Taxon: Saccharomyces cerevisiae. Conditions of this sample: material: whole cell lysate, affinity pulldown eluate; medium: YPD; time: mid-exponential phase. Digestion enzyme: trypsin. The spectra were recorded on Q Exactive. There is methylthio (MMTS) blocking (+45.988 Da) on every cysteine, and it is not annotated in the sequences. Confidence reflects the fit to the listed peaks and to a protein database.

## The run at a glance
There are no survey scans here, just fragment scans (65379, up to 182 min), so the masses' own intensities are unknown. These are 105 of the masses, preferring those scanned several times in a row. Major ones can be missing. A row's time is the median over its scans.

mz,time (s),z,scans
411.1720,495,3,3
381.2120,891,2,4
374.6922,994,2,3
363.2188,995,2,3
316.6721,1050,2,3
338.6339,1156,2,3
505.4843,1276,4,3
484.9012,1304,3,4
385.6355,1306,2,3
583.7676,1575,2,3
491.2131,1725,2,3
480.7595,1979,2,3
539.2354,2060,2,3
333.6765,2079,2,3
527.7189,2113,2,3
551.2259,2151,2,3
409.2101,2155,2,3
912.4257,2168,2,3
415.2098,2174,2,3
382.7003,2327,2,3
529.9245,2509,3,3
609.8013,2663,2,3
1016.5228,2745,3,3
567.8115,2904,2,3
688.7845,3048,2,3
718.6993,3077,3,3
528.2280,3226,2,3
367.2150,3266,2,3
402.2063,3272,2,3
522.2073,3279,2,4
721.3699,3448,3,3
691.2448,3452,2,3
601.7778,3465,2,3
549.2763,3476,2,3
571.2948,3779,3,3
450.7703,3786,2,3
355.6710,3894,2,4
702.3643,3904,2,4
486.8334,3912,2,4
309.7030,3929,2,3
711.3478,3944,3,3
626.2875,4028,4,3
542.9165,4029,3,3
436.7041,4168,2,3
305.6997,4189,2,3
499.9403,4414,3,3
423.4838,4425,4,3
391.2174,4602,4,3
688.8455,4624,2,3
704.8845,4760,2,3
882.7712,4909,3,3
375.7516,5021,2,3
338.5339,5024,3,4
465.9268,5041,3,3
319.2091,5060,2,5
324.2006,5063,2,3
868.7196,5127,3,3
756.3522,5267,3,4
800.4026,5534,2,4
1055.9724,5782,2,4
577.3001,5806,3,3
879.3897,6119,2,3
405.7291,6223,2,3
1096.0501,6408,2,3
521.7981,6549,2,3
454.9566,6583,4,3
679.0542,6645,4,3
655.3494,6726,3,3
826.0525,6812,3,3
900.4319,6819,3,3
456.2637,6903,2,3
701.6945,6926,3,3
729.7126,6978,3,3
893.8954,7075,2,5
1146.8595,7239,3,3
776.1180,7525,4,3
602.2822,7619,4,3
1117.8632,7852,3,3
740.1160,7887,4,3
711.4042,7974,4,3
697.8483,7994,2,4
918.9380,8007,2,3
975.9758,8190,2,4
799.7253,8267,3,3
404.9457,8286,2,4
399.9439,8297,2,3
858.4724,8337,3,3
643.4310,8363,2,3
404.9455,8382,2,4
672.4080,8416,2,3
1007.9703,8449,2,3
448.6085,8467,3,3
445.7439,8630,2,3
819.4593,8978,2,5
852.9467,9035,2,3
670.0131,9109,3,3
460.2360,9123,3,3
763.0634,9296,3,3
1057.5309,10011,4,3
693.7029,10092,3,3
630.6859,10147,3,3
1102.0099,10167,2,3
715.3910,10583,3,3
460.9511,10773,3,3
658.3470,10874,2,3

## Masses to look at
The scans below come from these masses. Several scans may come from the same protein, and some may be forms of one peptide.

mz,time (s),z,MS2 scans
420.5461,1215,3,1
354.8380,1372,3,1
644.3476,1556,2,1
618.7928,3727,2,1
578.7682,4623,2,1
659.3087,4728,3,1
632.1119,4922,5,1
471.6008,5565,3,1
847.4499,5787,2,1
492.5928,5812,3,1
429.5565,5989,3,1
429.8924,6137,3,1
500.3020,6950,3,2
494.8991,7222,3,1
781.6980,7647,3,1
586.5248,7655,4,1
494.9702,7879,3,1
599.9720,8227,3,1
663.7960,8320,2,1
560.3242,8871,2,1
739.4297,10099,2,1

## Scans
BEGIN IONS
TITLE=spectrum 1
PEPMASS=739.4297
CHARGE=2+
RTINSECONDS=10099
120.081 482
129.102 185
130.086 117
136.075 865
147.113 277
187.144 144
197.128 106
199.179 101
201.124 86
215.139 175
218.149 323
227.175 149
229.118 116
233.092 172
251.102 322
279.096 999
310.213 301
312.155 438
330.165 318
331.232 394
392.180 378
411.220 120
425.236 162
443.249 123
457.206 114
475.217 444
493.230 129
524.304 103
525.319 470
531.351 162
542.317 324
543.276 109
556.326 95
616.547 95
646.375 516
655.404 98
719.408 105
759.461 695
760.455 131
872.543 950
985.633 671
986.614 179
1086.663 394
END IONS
Ranking: {"YDLTLLIDTVLAK": "very high"}
Source protein: Sterol esterase 1 (YEH1, Q07804)
Peak annotations:
b2+: 279.10
y8+: 872.54
imm Y: 136.08
y7+: 759.46
y9+: 985.63
y6+: 646.38
b4-H2O+: 475.22
internal DLT-H2O: 312.16
y3+: 331.23
y10+: 1086.66
b3+: 392.18
y2+: 218.15
a2+: 251.10
internal DLT: 330.17
y1+: 147.11
y1-H2O+: 129.10
internal LT: 215.14
y5+: 531.35
internal LL: 227.18
internal LT-CO: 187.14
b4+: 493.23
internal DLTL: 443.25
y1-NH3+: 130.09
internal DL: 229.12
internal LT-H2O: 197.13
internal LL-CO: 199.18
y2-NH3+: 201.12

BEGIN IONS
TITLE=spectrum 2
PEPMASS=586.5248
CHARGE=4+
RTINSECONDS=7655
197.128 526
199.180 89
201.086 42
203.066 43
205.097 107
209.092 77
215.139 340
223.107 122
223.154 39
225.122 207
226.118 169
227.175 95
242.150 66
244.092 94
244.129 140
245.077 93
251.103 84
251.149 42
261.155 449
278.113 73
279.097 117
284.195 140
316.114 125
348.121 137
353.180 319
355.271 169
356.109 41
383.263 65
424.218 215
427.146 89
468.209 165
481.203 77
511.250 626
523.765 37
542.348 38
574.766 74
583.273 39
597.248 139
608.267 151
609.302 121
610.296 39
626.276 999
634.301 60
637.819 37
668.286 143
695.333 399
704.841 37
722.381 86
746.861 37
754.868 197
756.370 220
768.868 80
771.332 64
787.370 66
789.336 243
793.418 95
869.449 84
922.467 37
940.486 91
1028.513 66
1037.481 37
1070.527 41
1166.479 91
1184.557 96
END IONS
Ranking: {"ELQDEAIKHIDDFYDSYNK": "high"}
Source protein: Clathrin light chain (CLC1, P17891)
Peak annotations:
y5+: 626.28
y4+: 511.25
y2+: 261.16
b12-H2O++: 695.33
a2+: 215.14
b3-H2O+: 353.18
y6+: 789.34
y3+: 424.22
b2-H2O+: 225.12
b4-H2O+: 468.21
y5-H2O+: 608.27
b6-H2O+: 668.29
y2-NH3+: 244.13
b5-H2O+: 597.25
internal DEA: 316.11
internal SY-CO: 223.11
internal YD: 279.10
internal QD: 244.09
internal DE: 245.08
internal SY: 251.10
b13-H2O++: 768.87
internal HIDD: 481.20
internal YN: 278.11
internal LQ: 242.15
y6-H2O+: 771.33
internal DS: 203.07
internal HI: 251.15
internal EA: 201.09
internal HI-CO: 223.15
b11-H2O++: 637.82
b9-H2O++: 523.77

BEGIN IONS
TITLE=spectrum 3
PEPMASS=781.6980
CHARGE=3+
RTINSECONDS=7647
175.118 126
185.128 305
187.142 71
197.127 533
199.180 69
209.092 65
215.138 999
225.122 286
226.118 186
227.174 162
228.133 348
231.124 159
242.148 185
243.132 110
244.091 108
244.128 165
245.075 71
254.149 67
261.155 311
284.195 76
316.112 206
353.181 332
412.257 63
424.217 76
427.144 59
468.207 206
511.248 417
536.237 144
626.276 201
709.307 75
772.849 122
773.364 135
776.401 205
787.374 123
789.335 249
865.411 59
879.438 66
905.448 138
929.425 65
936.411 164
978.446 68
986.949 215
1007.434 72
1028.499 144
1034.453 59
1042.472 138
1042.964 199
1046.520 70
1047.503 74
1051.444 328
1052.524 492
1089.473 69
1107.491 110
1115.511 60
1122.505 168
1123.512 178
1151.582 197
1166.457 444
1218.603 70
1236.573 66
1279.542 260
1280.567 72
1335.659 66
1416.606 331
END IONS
The same neutral mass as scan 2, in a different charge state and at about the same time. The peaks in common include scan 2's y2+, y3+, y4+, y5+ and y6+.
Ranking: {"ELQDEAIKHIDDFYDSYNK": "very high"}
Source protein: Clathrin light chain (CLC1, P17891)
Peak annotations:
a2+: 215.14
y9+: 1166.46
y4+: 511.25
b3-H2O+: 353.18
y11+: 1416.61
y8+: 1051.44
y2+: 261.16
internal AI: 185.13
b2-H2O+: 225.12
y10+: 1279.54
y6+: 789.34
y16++: 986.95
internal DEA: 316.11
b4-H2O+: 468.21
y5+: 626.28
internal LQ: 242.15
y2-NH3+: 244.13
y7+: 936.41
y17-NH3++: 1042.47
y12++: 772.85
b2+: 243.13
internal QD: 244.09
y3+: 424.22
b9-NH3+: 1047.50
internal DE: 245.08
b9-H2O+: 1046.52
y16-NH3++: 978.45
y15++: 929.43

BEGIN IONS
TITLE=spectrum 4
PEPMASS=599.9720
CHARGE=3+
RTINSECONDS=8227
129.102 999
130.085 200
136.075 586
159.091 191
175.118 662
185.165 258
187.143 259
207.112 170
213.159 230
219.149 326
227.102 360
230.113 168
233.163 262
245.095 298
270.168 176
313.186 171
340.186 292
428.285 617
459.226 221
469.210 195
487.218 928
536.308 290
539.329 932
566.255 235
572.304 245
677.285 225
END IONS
Ranking: none found

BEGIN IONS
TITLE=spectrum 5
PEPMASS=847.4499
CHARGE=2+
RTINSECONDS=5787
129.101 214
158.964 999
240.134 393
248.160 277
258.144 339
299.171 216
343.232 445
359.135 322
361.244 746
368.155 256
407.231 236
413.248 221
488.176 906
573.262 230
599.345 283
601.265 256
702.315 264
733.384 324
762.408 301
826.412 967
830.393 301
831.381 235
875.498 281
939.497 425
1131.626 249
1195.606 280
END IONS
Ranking: {"LSGLQQQLYQQM(+15.99)LK": "high"}
Source protein: Nuclear protein STH1/NPS1 (STH1, P32597)
Peak annotations:
y6+: 826.41
y3-CH4SO+: 343.23
y7+: 939.50
b3-H2O+: 240.13
b3+: 258.14
y6-CH4SO+: 762.41
y5-CH4SO+: 599.35
y7-CH4SO+: 875.50
y9+: 1195.61
y3+: 407.23
internal GLQ: 299.17
y1-H2O+: 129.10

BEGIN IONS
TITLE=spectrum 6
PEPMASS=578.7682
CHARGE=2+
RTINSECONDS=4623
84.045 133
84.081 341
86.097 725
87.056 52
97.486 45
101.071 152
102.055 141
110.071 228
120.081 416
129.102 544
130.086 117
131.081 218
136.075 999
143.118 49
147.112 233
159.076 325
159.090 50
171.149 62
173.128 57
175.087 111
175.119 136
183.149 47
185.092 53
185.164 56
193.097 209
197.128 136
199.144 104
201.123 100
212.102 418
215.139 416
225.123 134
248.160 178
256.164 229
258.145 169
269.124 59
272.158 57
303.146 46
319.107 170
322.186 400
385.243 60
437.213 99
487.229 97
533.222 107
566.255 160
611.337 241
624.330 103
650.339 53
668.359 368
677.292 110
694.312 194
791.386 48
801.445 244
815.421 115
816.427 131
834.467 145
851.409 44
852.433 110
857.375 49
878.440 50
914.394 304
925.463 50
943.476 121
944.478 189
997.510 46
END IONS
Ranking: {"ELGYQEDFR": "very high"}
Source protein: General transcription and DNA repair factor IIH helicase subunit XPD/RAD3 (RAD3, P06839)
Peak annotations:
imm Y: 136.08
imm L/I: 86.10
imm F: 120.08
a2+: 215.14
y2+: 322.19
y7+: 914.39
y5+: 694.31
y4+: 566.26
imm Q: 101.07
a1+: 102.06
y1+: 175.12
b2-H2O+: 225.12
imm E-H2O: 84.05
y5-NH3+: 677.29
y3+: 437.21
a3+: 272.16
y6+: 857.38

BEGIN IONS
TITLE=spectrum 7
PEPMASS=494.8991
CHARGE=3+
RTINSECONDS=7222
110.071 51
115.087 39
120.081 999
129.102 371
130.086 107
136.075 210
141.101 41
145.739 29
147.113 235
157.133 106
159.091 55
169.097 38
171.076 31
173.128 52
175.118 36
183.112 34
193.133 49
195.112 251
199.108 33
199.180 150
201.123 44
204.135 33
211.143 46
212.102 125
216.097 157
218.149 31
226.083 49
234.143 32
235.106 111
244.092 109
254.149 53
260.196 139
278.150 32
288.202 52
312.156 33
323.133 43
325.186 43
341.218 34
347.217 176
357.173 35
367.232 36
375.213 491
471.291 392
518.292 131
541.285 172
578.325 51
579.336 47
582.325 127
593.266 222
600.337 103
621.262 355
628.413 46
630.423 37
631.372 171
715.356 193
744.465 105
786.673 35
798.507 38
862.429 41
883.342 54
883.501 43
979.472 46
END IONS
Ranking: {"RAFPCFDEPNLK": "very high"}
Source protein: Aminopeptidase 2, mitochondrial (APE2, P32454) (or a close relative)
Peak annotations:
imm F: 120.08
b3+: 375.21
y4+: 471.29
y1-H2O+: 129.10
b5+: 621.26
y1+: 147.11
a5+: 593.27
y6+: 715.36
a3+: 347.22
y2+: 260.20
y5-H2O+: 582.33
internal PN: 212.10
y1-NH3+: 130.09
y5+: 600.34
internal PNL: 325.19
y7+: 862.43

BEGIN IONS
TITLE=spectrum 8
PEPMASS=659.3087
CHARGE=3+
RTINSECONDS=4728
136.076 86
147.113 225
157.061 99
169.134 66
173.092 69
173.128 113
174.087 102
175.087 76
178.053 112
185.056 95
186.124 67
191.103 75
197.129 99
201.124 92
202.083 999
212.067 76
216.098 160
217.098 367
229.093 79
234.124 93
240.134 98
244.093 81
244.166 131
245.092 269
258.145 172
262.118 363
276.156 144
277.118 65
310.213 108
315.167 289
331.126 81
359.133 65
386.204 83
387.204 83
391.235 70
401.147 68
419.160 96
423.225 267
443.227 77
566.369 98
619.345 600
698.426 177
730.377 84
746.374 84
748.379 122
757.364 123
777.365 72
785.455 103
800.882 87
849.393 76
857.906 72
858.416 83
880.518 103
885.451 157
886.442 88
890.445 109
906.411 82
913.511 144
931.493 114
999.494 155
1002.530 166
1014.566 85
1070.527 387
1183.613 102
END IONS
Ranking: {"FNNSSNEIANHEPVFEK": "very high"}
Source protein: Sterol esterase 1 (YEH1, Q07804)
Peak annotations:
internal NS: 202.08
y5+: 619.35
y9+: 1070.53
b2+: 262.12
b2-NH3+: 245.09
y3+: 423.23
y1+: 147.11
y2-H2O+: 258.15
internal NE-CO: 216.10
y7+: 885.45
y8+: 999.49
y2+: 276.16
y13++: 757.36
y6+: 748.38
internal NS-CO: 174.09
y10+: 1183.61
internal PV: 197.13
a2+: 234.12
y14++: 800.88
y6-H2O+: 730.38
internal SNE: 331.13
internal NE: 244.09
internal NN: 229.09
y7++: 443.23
y15-NH3++: 849.39
y15++: 857.91
internal PV-CO: 169.13
internal FE: 277.12
b3-NH3+: 359.13

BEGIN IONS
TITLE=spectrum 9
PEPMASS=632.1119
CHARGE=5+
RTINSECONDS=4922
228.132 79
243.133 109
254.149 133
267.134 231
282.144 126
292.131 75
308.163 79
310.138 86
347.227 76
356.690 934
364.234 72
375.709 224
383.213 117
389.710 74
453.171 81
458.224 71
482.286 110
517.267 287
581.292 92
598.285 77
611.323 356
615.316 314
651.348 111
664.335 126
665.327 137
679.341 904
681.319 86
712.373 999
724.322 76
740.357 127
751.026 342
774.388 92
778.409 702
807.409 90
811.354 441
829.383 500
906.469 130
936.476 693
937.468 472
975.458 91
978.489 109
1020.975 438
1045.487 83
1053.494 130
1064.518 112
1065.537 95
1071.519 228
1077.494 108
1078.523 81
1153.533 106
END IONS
Ranking: {"ILHGEEVQPITDEEREKTDYYEVAHR": "high"}
Source protein: Nuclear protein STH1/NPS1 (STH1, P32597)
Peak annotations:
b6+: 679.34
b7+: 778.41
y7+: 937.47
y16++: 1020.98
y5+: 611.32
y18+++: 751.03
b8+: 906.47
y3+: 383.21
a6+: 651.35
y4+: 482.29
y17++: 1077.49
y9+: 1153.53
y6+: 774.39
internal HGEE: 453.17
b7++: 389.71
b3+: 364.23

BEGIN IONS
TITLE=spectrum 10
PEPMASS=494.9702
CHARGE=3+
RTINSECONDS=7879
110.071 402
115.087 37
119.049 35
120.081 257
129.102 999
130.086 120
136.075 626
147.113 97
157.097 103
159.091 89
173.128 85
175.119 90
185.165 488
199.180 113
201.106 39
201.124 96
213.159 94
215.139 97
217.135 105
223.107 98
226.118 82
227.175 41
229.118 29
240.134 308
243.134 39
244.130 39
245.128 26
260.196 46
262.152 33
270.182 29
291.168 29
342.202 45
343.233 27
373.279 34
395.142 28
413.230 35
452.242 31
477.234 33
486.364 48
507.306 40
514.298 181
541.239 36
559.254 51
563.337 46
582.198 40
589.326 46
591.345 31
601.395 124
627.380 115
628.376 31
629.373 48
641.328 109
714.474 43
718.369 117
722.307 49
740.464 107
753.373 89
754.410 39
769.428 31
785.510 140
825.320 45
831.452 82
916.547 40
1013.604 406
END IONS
Ranking: {"VIEKPMAIDIILK": "very high"}
Source protein: Nuclear protein STH1/NPS1 (STH1, P32597)
Peak annotations:
y1-H2O+: 129.10
a2+: 185.17
y9+: 1013.60
y7+: 785.51
y5+: 601.40
y1-NH3+: 130.09
internal PMAIDI: 641.33
y1+: 147.11
b2+: 213.16
y4+: 486.36
y2+: 260.20
b3+: 342.20
y6+: 714.47
y9++: 507.31
y8+: 916.55
y3+: 373.28
b7+: 769.43

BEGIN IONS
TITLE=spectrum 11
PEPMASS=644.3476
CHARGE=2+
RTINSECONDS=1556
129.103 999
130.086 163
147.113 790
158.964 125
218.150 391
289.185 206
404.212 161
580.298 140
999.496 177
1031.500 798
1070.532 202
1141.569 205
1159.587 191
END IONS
Ranking: {"KKEQQLEDAAK": "very high"}
Source protein: Clathrin light chain (CLC1, P17891)
Peak annotations:
y1-H2O+: 129.10
y9+: 1031.50
y1+: 147.11
y2+: 218.15
y3+: 289.19
b10+: 1141.57
b9+: 1070.53
y10+: 1159.59
b8+: 999.50
y1-NH3+: 130.09
y4+: 404.21
y10++: 580.30

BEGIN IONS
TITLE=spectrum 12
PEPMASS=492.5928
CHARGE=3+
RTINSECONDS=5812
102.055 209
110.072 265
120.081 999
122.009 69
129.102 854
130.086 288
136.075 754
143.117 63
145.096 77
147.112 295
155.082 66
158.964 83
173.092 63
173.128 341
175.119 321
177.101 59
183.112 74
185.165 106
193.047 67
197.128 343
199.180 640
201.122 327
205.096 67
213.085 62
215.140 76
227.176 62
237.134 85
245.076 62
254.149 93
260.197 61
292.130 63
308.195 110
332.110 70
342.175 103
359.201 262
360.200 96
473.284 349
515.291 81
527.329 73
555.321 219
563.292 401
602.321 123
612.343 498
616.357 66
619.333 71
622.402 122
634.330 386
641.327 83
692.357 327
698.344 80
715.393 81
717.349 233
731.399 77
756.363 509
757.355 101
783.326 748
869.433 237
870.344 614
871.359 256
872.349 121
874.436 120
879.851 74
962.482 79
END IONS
Ranking: {"RVEGLGFDELNAR": "very high"}
Source protein: Protein PAC2 (PAC2, P39937)
Peak annotations:
b2-NH3++: 120.08
b6+: 612.34
y4+: 473.28
y1+: 175.12
y6+: 717.35
b5+: 555.32
imm E: 102.06
y5+: 602.32
b8+: 874.44
y3+: 360.20
a5+: 527.33

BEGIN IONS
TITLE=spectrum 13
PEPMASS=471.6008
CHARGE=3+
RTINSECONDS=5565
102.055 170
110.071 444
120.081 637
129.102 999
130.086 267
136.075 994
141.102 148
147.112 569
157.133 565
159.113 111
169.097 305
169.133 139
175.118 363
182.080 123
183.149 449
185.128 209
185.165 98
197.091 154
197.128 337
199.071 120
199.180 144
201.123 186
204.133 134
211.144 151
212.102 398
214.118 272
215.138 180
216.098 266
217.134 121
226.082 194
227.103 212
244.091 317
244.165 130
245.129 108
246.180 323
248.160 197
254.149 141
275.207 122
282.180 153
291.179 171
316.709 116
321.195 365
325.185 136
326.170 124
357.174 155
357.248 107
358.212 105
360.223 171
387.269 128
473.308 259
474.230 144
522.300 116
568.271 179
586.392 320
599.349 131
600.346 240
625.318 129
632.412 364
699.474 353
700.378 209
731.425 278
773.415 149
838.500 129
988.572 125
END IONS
Ranking: {"VNPNLQDPFLKK": "high"}
Source protein: Inositol hexakisphosphate kinase 1 (KCS1, Q12494)
Peak annotations:
y1-H2O+: 129.10
imm F: 120.08
y1+: 147.11
y5+: 632.41
b2+: 214.12
y1-NH3+: 130.09
y10++: 600.35
b2-NH3+: 197.09
y8+: 988.57
y2+: 275.21
y5++: 316.71

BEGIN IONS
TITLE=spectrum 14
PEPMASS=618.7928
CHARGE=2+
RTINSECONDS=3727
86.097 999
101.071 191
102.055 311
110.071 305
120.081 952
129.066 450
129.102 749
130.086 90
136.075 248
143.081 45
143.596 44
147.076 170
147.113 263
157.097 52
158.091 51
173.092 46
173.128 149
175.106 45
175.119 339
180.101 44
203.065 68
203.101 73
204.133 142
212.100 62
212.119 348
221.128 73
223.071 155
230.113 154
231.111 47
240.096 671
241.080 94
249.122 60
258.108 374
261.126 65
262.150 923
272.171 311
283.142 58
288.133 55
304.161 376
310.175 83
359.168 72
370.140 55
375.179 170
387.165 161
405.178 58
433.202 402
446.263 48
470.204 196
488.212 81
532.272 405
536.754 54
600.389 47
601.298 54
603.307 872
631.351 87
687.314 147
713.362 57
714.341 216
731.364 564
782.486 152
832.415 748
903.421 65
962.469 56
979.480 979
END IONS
Ranking: {"EQFTQAVEER": "high"}
Source protein: Serine/threonine-protein kinase KIN3 (KIN3, P22209)
Peak annotations:
y8+: 979.48
imm F: 120.08
y5+: 603.31
y7+: 832.42
b2-H2O+: 240.10
y6+: 731.36
y4+: 532.27
y3+: 433.20
y2+: 304.16
b2+: 258.11
y1+: 175.12
a1+: 102.06
y6-NH3+: 714.34
imm Q: 101.07
b3-H2O+: 387.17
a2+: 230.11
b6-H2O+: 687.31
b2-NH3+: 241.08
b4-H2O+: 488.21
internal FT-CO: 221.13
internal FT: 249.12
b3+: 405.18
y6-H2O+: 713.36
y1-NH3+: 158.09
internal FT-H2O: 231.11

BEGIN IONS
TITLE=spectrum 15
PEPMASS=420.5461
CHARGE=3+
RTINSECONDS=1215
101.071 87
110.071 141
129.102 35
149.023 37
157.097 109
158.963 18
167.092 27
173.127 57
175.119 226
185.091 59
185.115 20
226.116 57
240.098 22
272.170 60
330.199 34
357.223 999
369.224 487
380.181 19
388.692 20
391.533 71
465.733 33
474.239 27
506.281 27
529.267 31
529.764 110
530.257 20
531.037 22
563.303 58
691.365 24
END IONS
Ranking: {"SPQQQQGHPPR": "very high"}
Source protein: Serine/threonine-protein kinase KIN3 (KIN3, P22209)
Peak annotations:
y3+: 369.22
y1+: 175.12
imm H: 110.07
a2+: 157.10
imm Q: 101.07
y10+++: 391.53
y2+: 272.17
b2+: 185.09
y5+: 563.30
internal PQ: 226.12
y8-NH3++: 465.73
y4+: 506.28
y8++: 474.24
y6+: 691.37
y3++: 185.12

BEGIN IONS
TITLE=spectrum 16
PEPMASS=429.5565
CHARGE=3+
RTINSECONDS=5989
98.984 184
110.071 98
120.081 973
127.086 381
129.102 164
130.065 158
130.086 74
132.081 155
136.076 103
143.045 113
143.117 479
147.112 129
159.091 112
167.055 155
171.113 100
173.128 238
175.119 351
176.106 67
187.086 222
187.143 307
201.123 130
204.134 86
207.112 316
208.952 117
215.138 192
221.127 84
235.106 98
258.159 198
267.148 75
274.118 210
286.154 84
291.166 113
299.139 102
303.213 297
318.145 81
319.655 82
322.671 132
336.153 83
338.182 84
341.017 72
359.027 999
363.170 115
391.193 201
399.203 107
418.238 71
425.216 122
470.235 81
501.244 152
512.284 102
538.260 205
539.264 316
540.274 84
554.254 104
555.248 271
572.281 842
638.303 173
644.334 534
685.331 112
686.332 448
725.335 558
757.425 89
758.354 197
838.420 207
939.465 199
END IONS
Ranking: {"LSFTISHYYR": "very high"}
Source protein: Nuclear protein STH1/NPS1 (STH1, P32597)
Peak annotations:
imm F: 120.08
y5+: 725.34
y1+: 175.12
a2+: 173.13
y6+: 838.42
y7+: 939.47
y4+: 638.30
y3+: 501.24
b2+: 201.12
y5++: 363.17
imm Y: 136.08
imm H: 110.07
y2+: 338.18
internal SFT: 336.15
y4++: 319.66
internal SFT-H2O: 318.15
y7++: 470.24

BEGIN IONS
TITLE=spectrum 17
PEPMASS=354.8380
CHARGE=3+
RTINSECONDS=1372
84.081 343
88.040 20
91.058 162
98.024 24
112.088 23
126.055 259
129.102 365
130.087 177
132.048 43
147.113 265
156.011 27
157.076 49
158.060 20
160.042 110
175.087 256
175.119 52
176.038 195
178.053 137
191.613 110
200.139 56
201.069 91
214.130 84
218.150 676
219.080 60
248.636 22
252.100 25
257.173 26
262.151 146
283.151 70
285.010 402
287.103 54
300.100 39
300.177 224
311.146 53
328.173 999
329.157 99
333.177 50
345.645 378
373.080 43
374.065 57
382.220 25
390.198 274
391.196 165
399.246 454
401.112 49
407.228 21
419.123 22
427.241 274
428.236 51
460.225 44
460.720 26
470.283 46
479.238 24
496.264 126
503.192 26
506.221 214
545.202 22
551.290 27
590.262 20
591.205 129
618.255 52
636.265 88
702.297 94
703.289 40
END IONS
Ranking: {"MNQERADAK": "moderate"}
Source protein: Nuclear protein STH1/NPS1 (STH1, P32597), if the peptide is right
Peak annotations:
y2+: 218.15
y1-H2O+: 129.10
imm K-NH3: 84.08
y1+: 147.11
y1-NH3+: 130.09
y2-H2O+: 200.14
y3+: 333.18
b4+: 503.19
imm R-NH3: 112.09
imm D: 88.04

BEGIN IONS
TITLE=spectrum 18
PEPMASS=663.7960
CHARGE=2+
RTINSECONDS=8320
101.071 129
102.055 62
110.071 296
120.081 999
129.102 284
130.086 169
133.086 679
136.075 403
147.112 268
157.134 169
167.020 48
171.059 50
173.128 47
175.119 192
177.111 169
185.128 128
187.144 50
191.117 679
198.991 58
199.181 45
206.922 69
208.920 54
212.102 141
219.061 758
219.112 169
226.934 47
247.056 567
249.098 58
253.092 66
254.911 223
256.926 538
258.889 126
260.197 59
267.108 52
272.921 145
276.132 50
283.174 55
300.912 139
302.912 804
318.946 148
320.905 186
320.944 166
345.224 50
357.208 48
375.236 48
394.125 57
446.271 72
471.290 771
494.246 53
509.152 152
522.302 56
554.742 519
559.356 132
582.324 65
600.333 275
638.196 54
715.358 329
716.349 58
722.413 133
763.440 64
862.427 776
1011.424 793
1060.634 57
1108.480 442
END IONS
Relative to scan 7, the neutral mass is about 156.10 Da lighter. Recurring here: that scan's y1+, y2+, y4+, y5+, y6+ and y7+. Shifted by that mass: that scan's b3+ to 219.11 (b2+ here).
Ranking: {"AFPCFDEPNLK": "very high"}
Source protein: Aminopeptidase 2, mitochondrial (APE2, P32454) (or a close relative)
Peak annotations:
imm F: 120.08
y8+: 1011.42
y7+: 862.43
y4+: 471.29
internal PC-CO: 219.06
a2+: 191.12
internal PC: 247.06
y9++: 554.74
y9+: 1108.48
y6+: 715.36
y1-H2O+: 129.10
y5+: 600.33
y1+: 147.11
b2+: 219.11
y1-NH3+: 130.09
internal PCFD: 509.15
internal PN: 212.10
y5-H2O+: 582.32
imm E: 102.06
y2+: 260.20
internal FPC: 394.13
internal PCFDE: 638.20

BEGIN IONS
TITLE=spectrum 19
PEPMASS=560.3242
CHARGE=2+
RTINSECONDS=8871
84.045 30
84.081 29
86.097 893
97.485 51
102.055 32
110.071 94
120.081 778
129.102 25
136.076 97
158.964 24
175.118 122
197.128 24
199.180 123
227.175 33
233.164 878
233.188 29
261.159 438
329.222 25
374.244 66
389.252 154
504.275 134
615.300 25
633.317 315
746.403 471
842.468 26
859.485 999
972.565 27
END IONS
Ranking: {"FILLEDLTR": "very high"}
Source protein: Inositol hexakisphosphate kinase 1 (KCS1, Q12494)
Peak annotations:
y7+: 859.49
imm L/I: 86.10
a2+: 233.16
imm F: 120.08
y6+: 746.40
b2+: 261.16
y5+: 633.32
y3+: 389.25
y4+: 504.28
internal IL-CO: 199.18
y1+: 175.12
b3+: 374.24
internal IL: 227.18
imm E: 102.06
imm E-H2O: 84.05
y8+: 972.57

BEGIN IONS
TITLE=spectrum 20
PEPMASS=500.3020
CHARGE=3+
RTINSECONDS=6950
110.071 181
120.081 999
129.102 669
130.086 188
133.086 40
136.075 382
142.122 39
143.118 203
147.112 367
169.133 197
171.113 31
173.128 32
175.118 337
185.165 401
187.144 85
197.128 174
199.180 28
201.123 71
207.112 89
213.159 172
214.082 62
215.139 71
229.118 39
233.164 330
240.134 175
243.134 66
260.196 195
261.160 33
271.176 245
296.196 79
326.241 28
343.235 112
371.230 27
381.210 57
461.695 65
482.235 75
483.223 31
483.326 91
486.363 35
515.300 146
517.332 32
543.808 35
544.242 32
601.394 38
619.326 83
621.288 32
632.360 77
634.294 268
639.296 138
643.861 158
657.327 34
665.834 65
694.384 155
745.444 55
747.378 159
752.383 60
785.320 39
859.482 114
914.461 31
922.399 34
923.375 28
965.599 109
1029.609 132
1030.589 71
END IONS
Against scan 10, the neutral mass is about 16.00 Da heavier. Recurring here: scan 10's b2+, y1+, y2+, y4+ and y5+. Moved by the same mass, divided by the ion's charge: scan 10's y9+ to 1029.61, y9++ to 515.30.
Ranking: {"VIEKPM(+15.99)AIDIILK": "very high"}
Source protein: Nuclear protein STH1/NPS1 (STH1, P32597)
Peak annotations:
y1-H2O+: 129.10
a2+: 185.17
y1+: 147.11
y2+: 260.20
y1-NH3+: 130.09
b2+: 213.16
y9++: 515.30
y9+: 1029.61
y9-CH4SO+: 965.60
y3++: 187.14
y5+: 601.39
y4+: 486.36
internal PM(+15.99)AIDI: 657.33
internal PM(+15.99)AID: 544.24
internal IEK: 371.23
Probably mixed in: TNRFDIIEESFK, 3+, precursor 500.26. Ions: y3+ 381.21, b5+ 634.29, y5+ 639.30, b6+ 747.38, y6+ 752.38

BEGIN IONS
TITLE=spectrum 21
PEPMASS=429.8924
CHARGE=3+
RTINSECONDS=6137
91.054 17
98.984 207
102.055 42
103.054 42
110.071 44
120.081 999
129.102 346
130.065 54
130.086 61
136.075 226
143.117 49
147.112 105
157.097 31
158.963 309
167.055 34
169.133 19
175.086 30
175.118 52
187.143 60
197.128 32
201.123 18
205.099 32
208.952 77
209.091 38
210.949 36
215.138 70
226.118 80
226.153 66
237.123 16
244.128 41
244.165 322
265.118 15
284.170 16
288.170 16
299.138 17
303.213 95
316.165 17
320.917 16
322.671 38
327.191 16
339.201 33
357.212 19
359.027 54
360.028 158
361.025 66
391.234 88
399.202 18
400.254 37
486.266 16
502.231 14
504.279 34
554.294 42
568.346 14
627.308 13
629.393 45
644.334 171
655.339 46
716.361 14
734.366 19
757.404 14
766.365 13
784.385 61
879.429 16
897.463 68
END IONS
Ranking: {"FDKLETYFPK": "very high"}
Source protein: Nucleolar pre-ribosomal-associated protein 2 (URB2, P47108)
Peak annotations:
imm F: 120.08
y1-H2O+: 129.10
y2+: 244.17
imm Y: 136.08
precursor++: 644.33
y1+: 147.11
y3+: 391.23
y7+: 897.46
y2-H2O+: 226.15
y6+: 784.39
y1-NH3+: 130.09
y5+: 655.34
imm E: 102.06
y4+: 554.29
b4-NH3++: 244.13
b4+: 504.28
b6+: 734.37
internal DKL: 357.21
b7-H2O+: 879.43
b4-H2O+: 486.27
internal TY-CO: 237.12
internal TY: 265.12
b6-H2O+: 716.36
y6-H2O+: 766.37

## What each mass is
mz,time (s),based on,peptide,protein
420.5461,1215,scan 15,SPQQQQGHPPR,KIN3
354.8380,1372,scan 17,MNQERADAK (uncertain),"STH1, if the peptide is right"
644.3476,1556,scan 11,KKEQQLEDAAK,CLC1
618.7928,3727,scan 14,EQFTQAVEER,KIN3
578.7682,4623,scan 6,ELGYQEDFR,RAD3
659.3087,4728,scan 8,FNNSSNEIANHEPVFEK,YEH1
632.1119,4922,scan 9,ILHGEEVQPITDEEREKTDYYEVAHR,STH1
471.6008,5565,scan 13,VNPNLQDPFLKK,KCS1
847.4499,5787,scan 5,LSGLQQQLYQQM(+15.99)LK,STH1
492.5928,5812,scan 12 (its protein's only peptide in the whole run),RVEGLGFDELNAR,PAC2 (rests on one peptide)
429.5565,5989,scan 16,LSFTISHYYR,STH1
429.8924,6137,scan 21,FDKLETYFPK,URB2
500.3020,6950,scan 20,VIEKPM(+15.99)AIDIILK,STH1
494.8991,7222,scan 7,RAFPCFDEPNLK,APE2 (or a close relative)
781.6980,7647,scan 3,ELQDEAIKHIDDFYDSYNK,CLC1
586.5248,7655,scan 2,ELQDEAIKHIDDFYDSYNK,CLC1
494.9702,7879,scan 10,VIEKPMAIDIILK,STH1
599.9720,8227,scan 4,unknown,-
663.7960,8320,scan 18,AFPCFDEPNLK,APE2 (or a close relative)
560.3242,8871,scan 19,FILLEDLTR,KCS1
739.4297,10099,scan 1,YDLTLLIDTVLAK,YEH1

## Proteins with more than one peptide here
- Scans 1 and 8: 2 peptides of Sterol esterase 1 (YEH1, Q07804). These scans cover residues 138-154 and 291-303 of its 573 residues.
- Scans 2, 3 and 11: 2 peptides of Clathrin light chain (CLC1, P17891). These scans cover residues 145-174 of its 233 residues.
- Scans 5, 9, 10, 16 and 20: 4 peptides of Nuclear protein STH1/NPS1 (STH1, P32597). These scans cover residues 428-453, 609-618, 718-731 and 1293-1305 of its 1359 residues. Scan 17 may belong here too.
- Scans 7 and 18: 2 peptides of Aminopeptidase 2, mitochondrial (APE2, P32454). These scans cover residues 234-245 of its 952 residues. Each could also come from a close relative.
- Scans 13 and 19: 2 peptides of Inositol hexakisphosphate kinase 1 (KCS1, Q12494). These scans cover residues 620-631 and 759-767 of its 1050 residues.
- Scans 14 and 15: 2 peptides of Serine/threonine-protein kinase KIN3 (KIN3, P22209). These scans cover residues 12-22 and 389-398 of its 435 residues.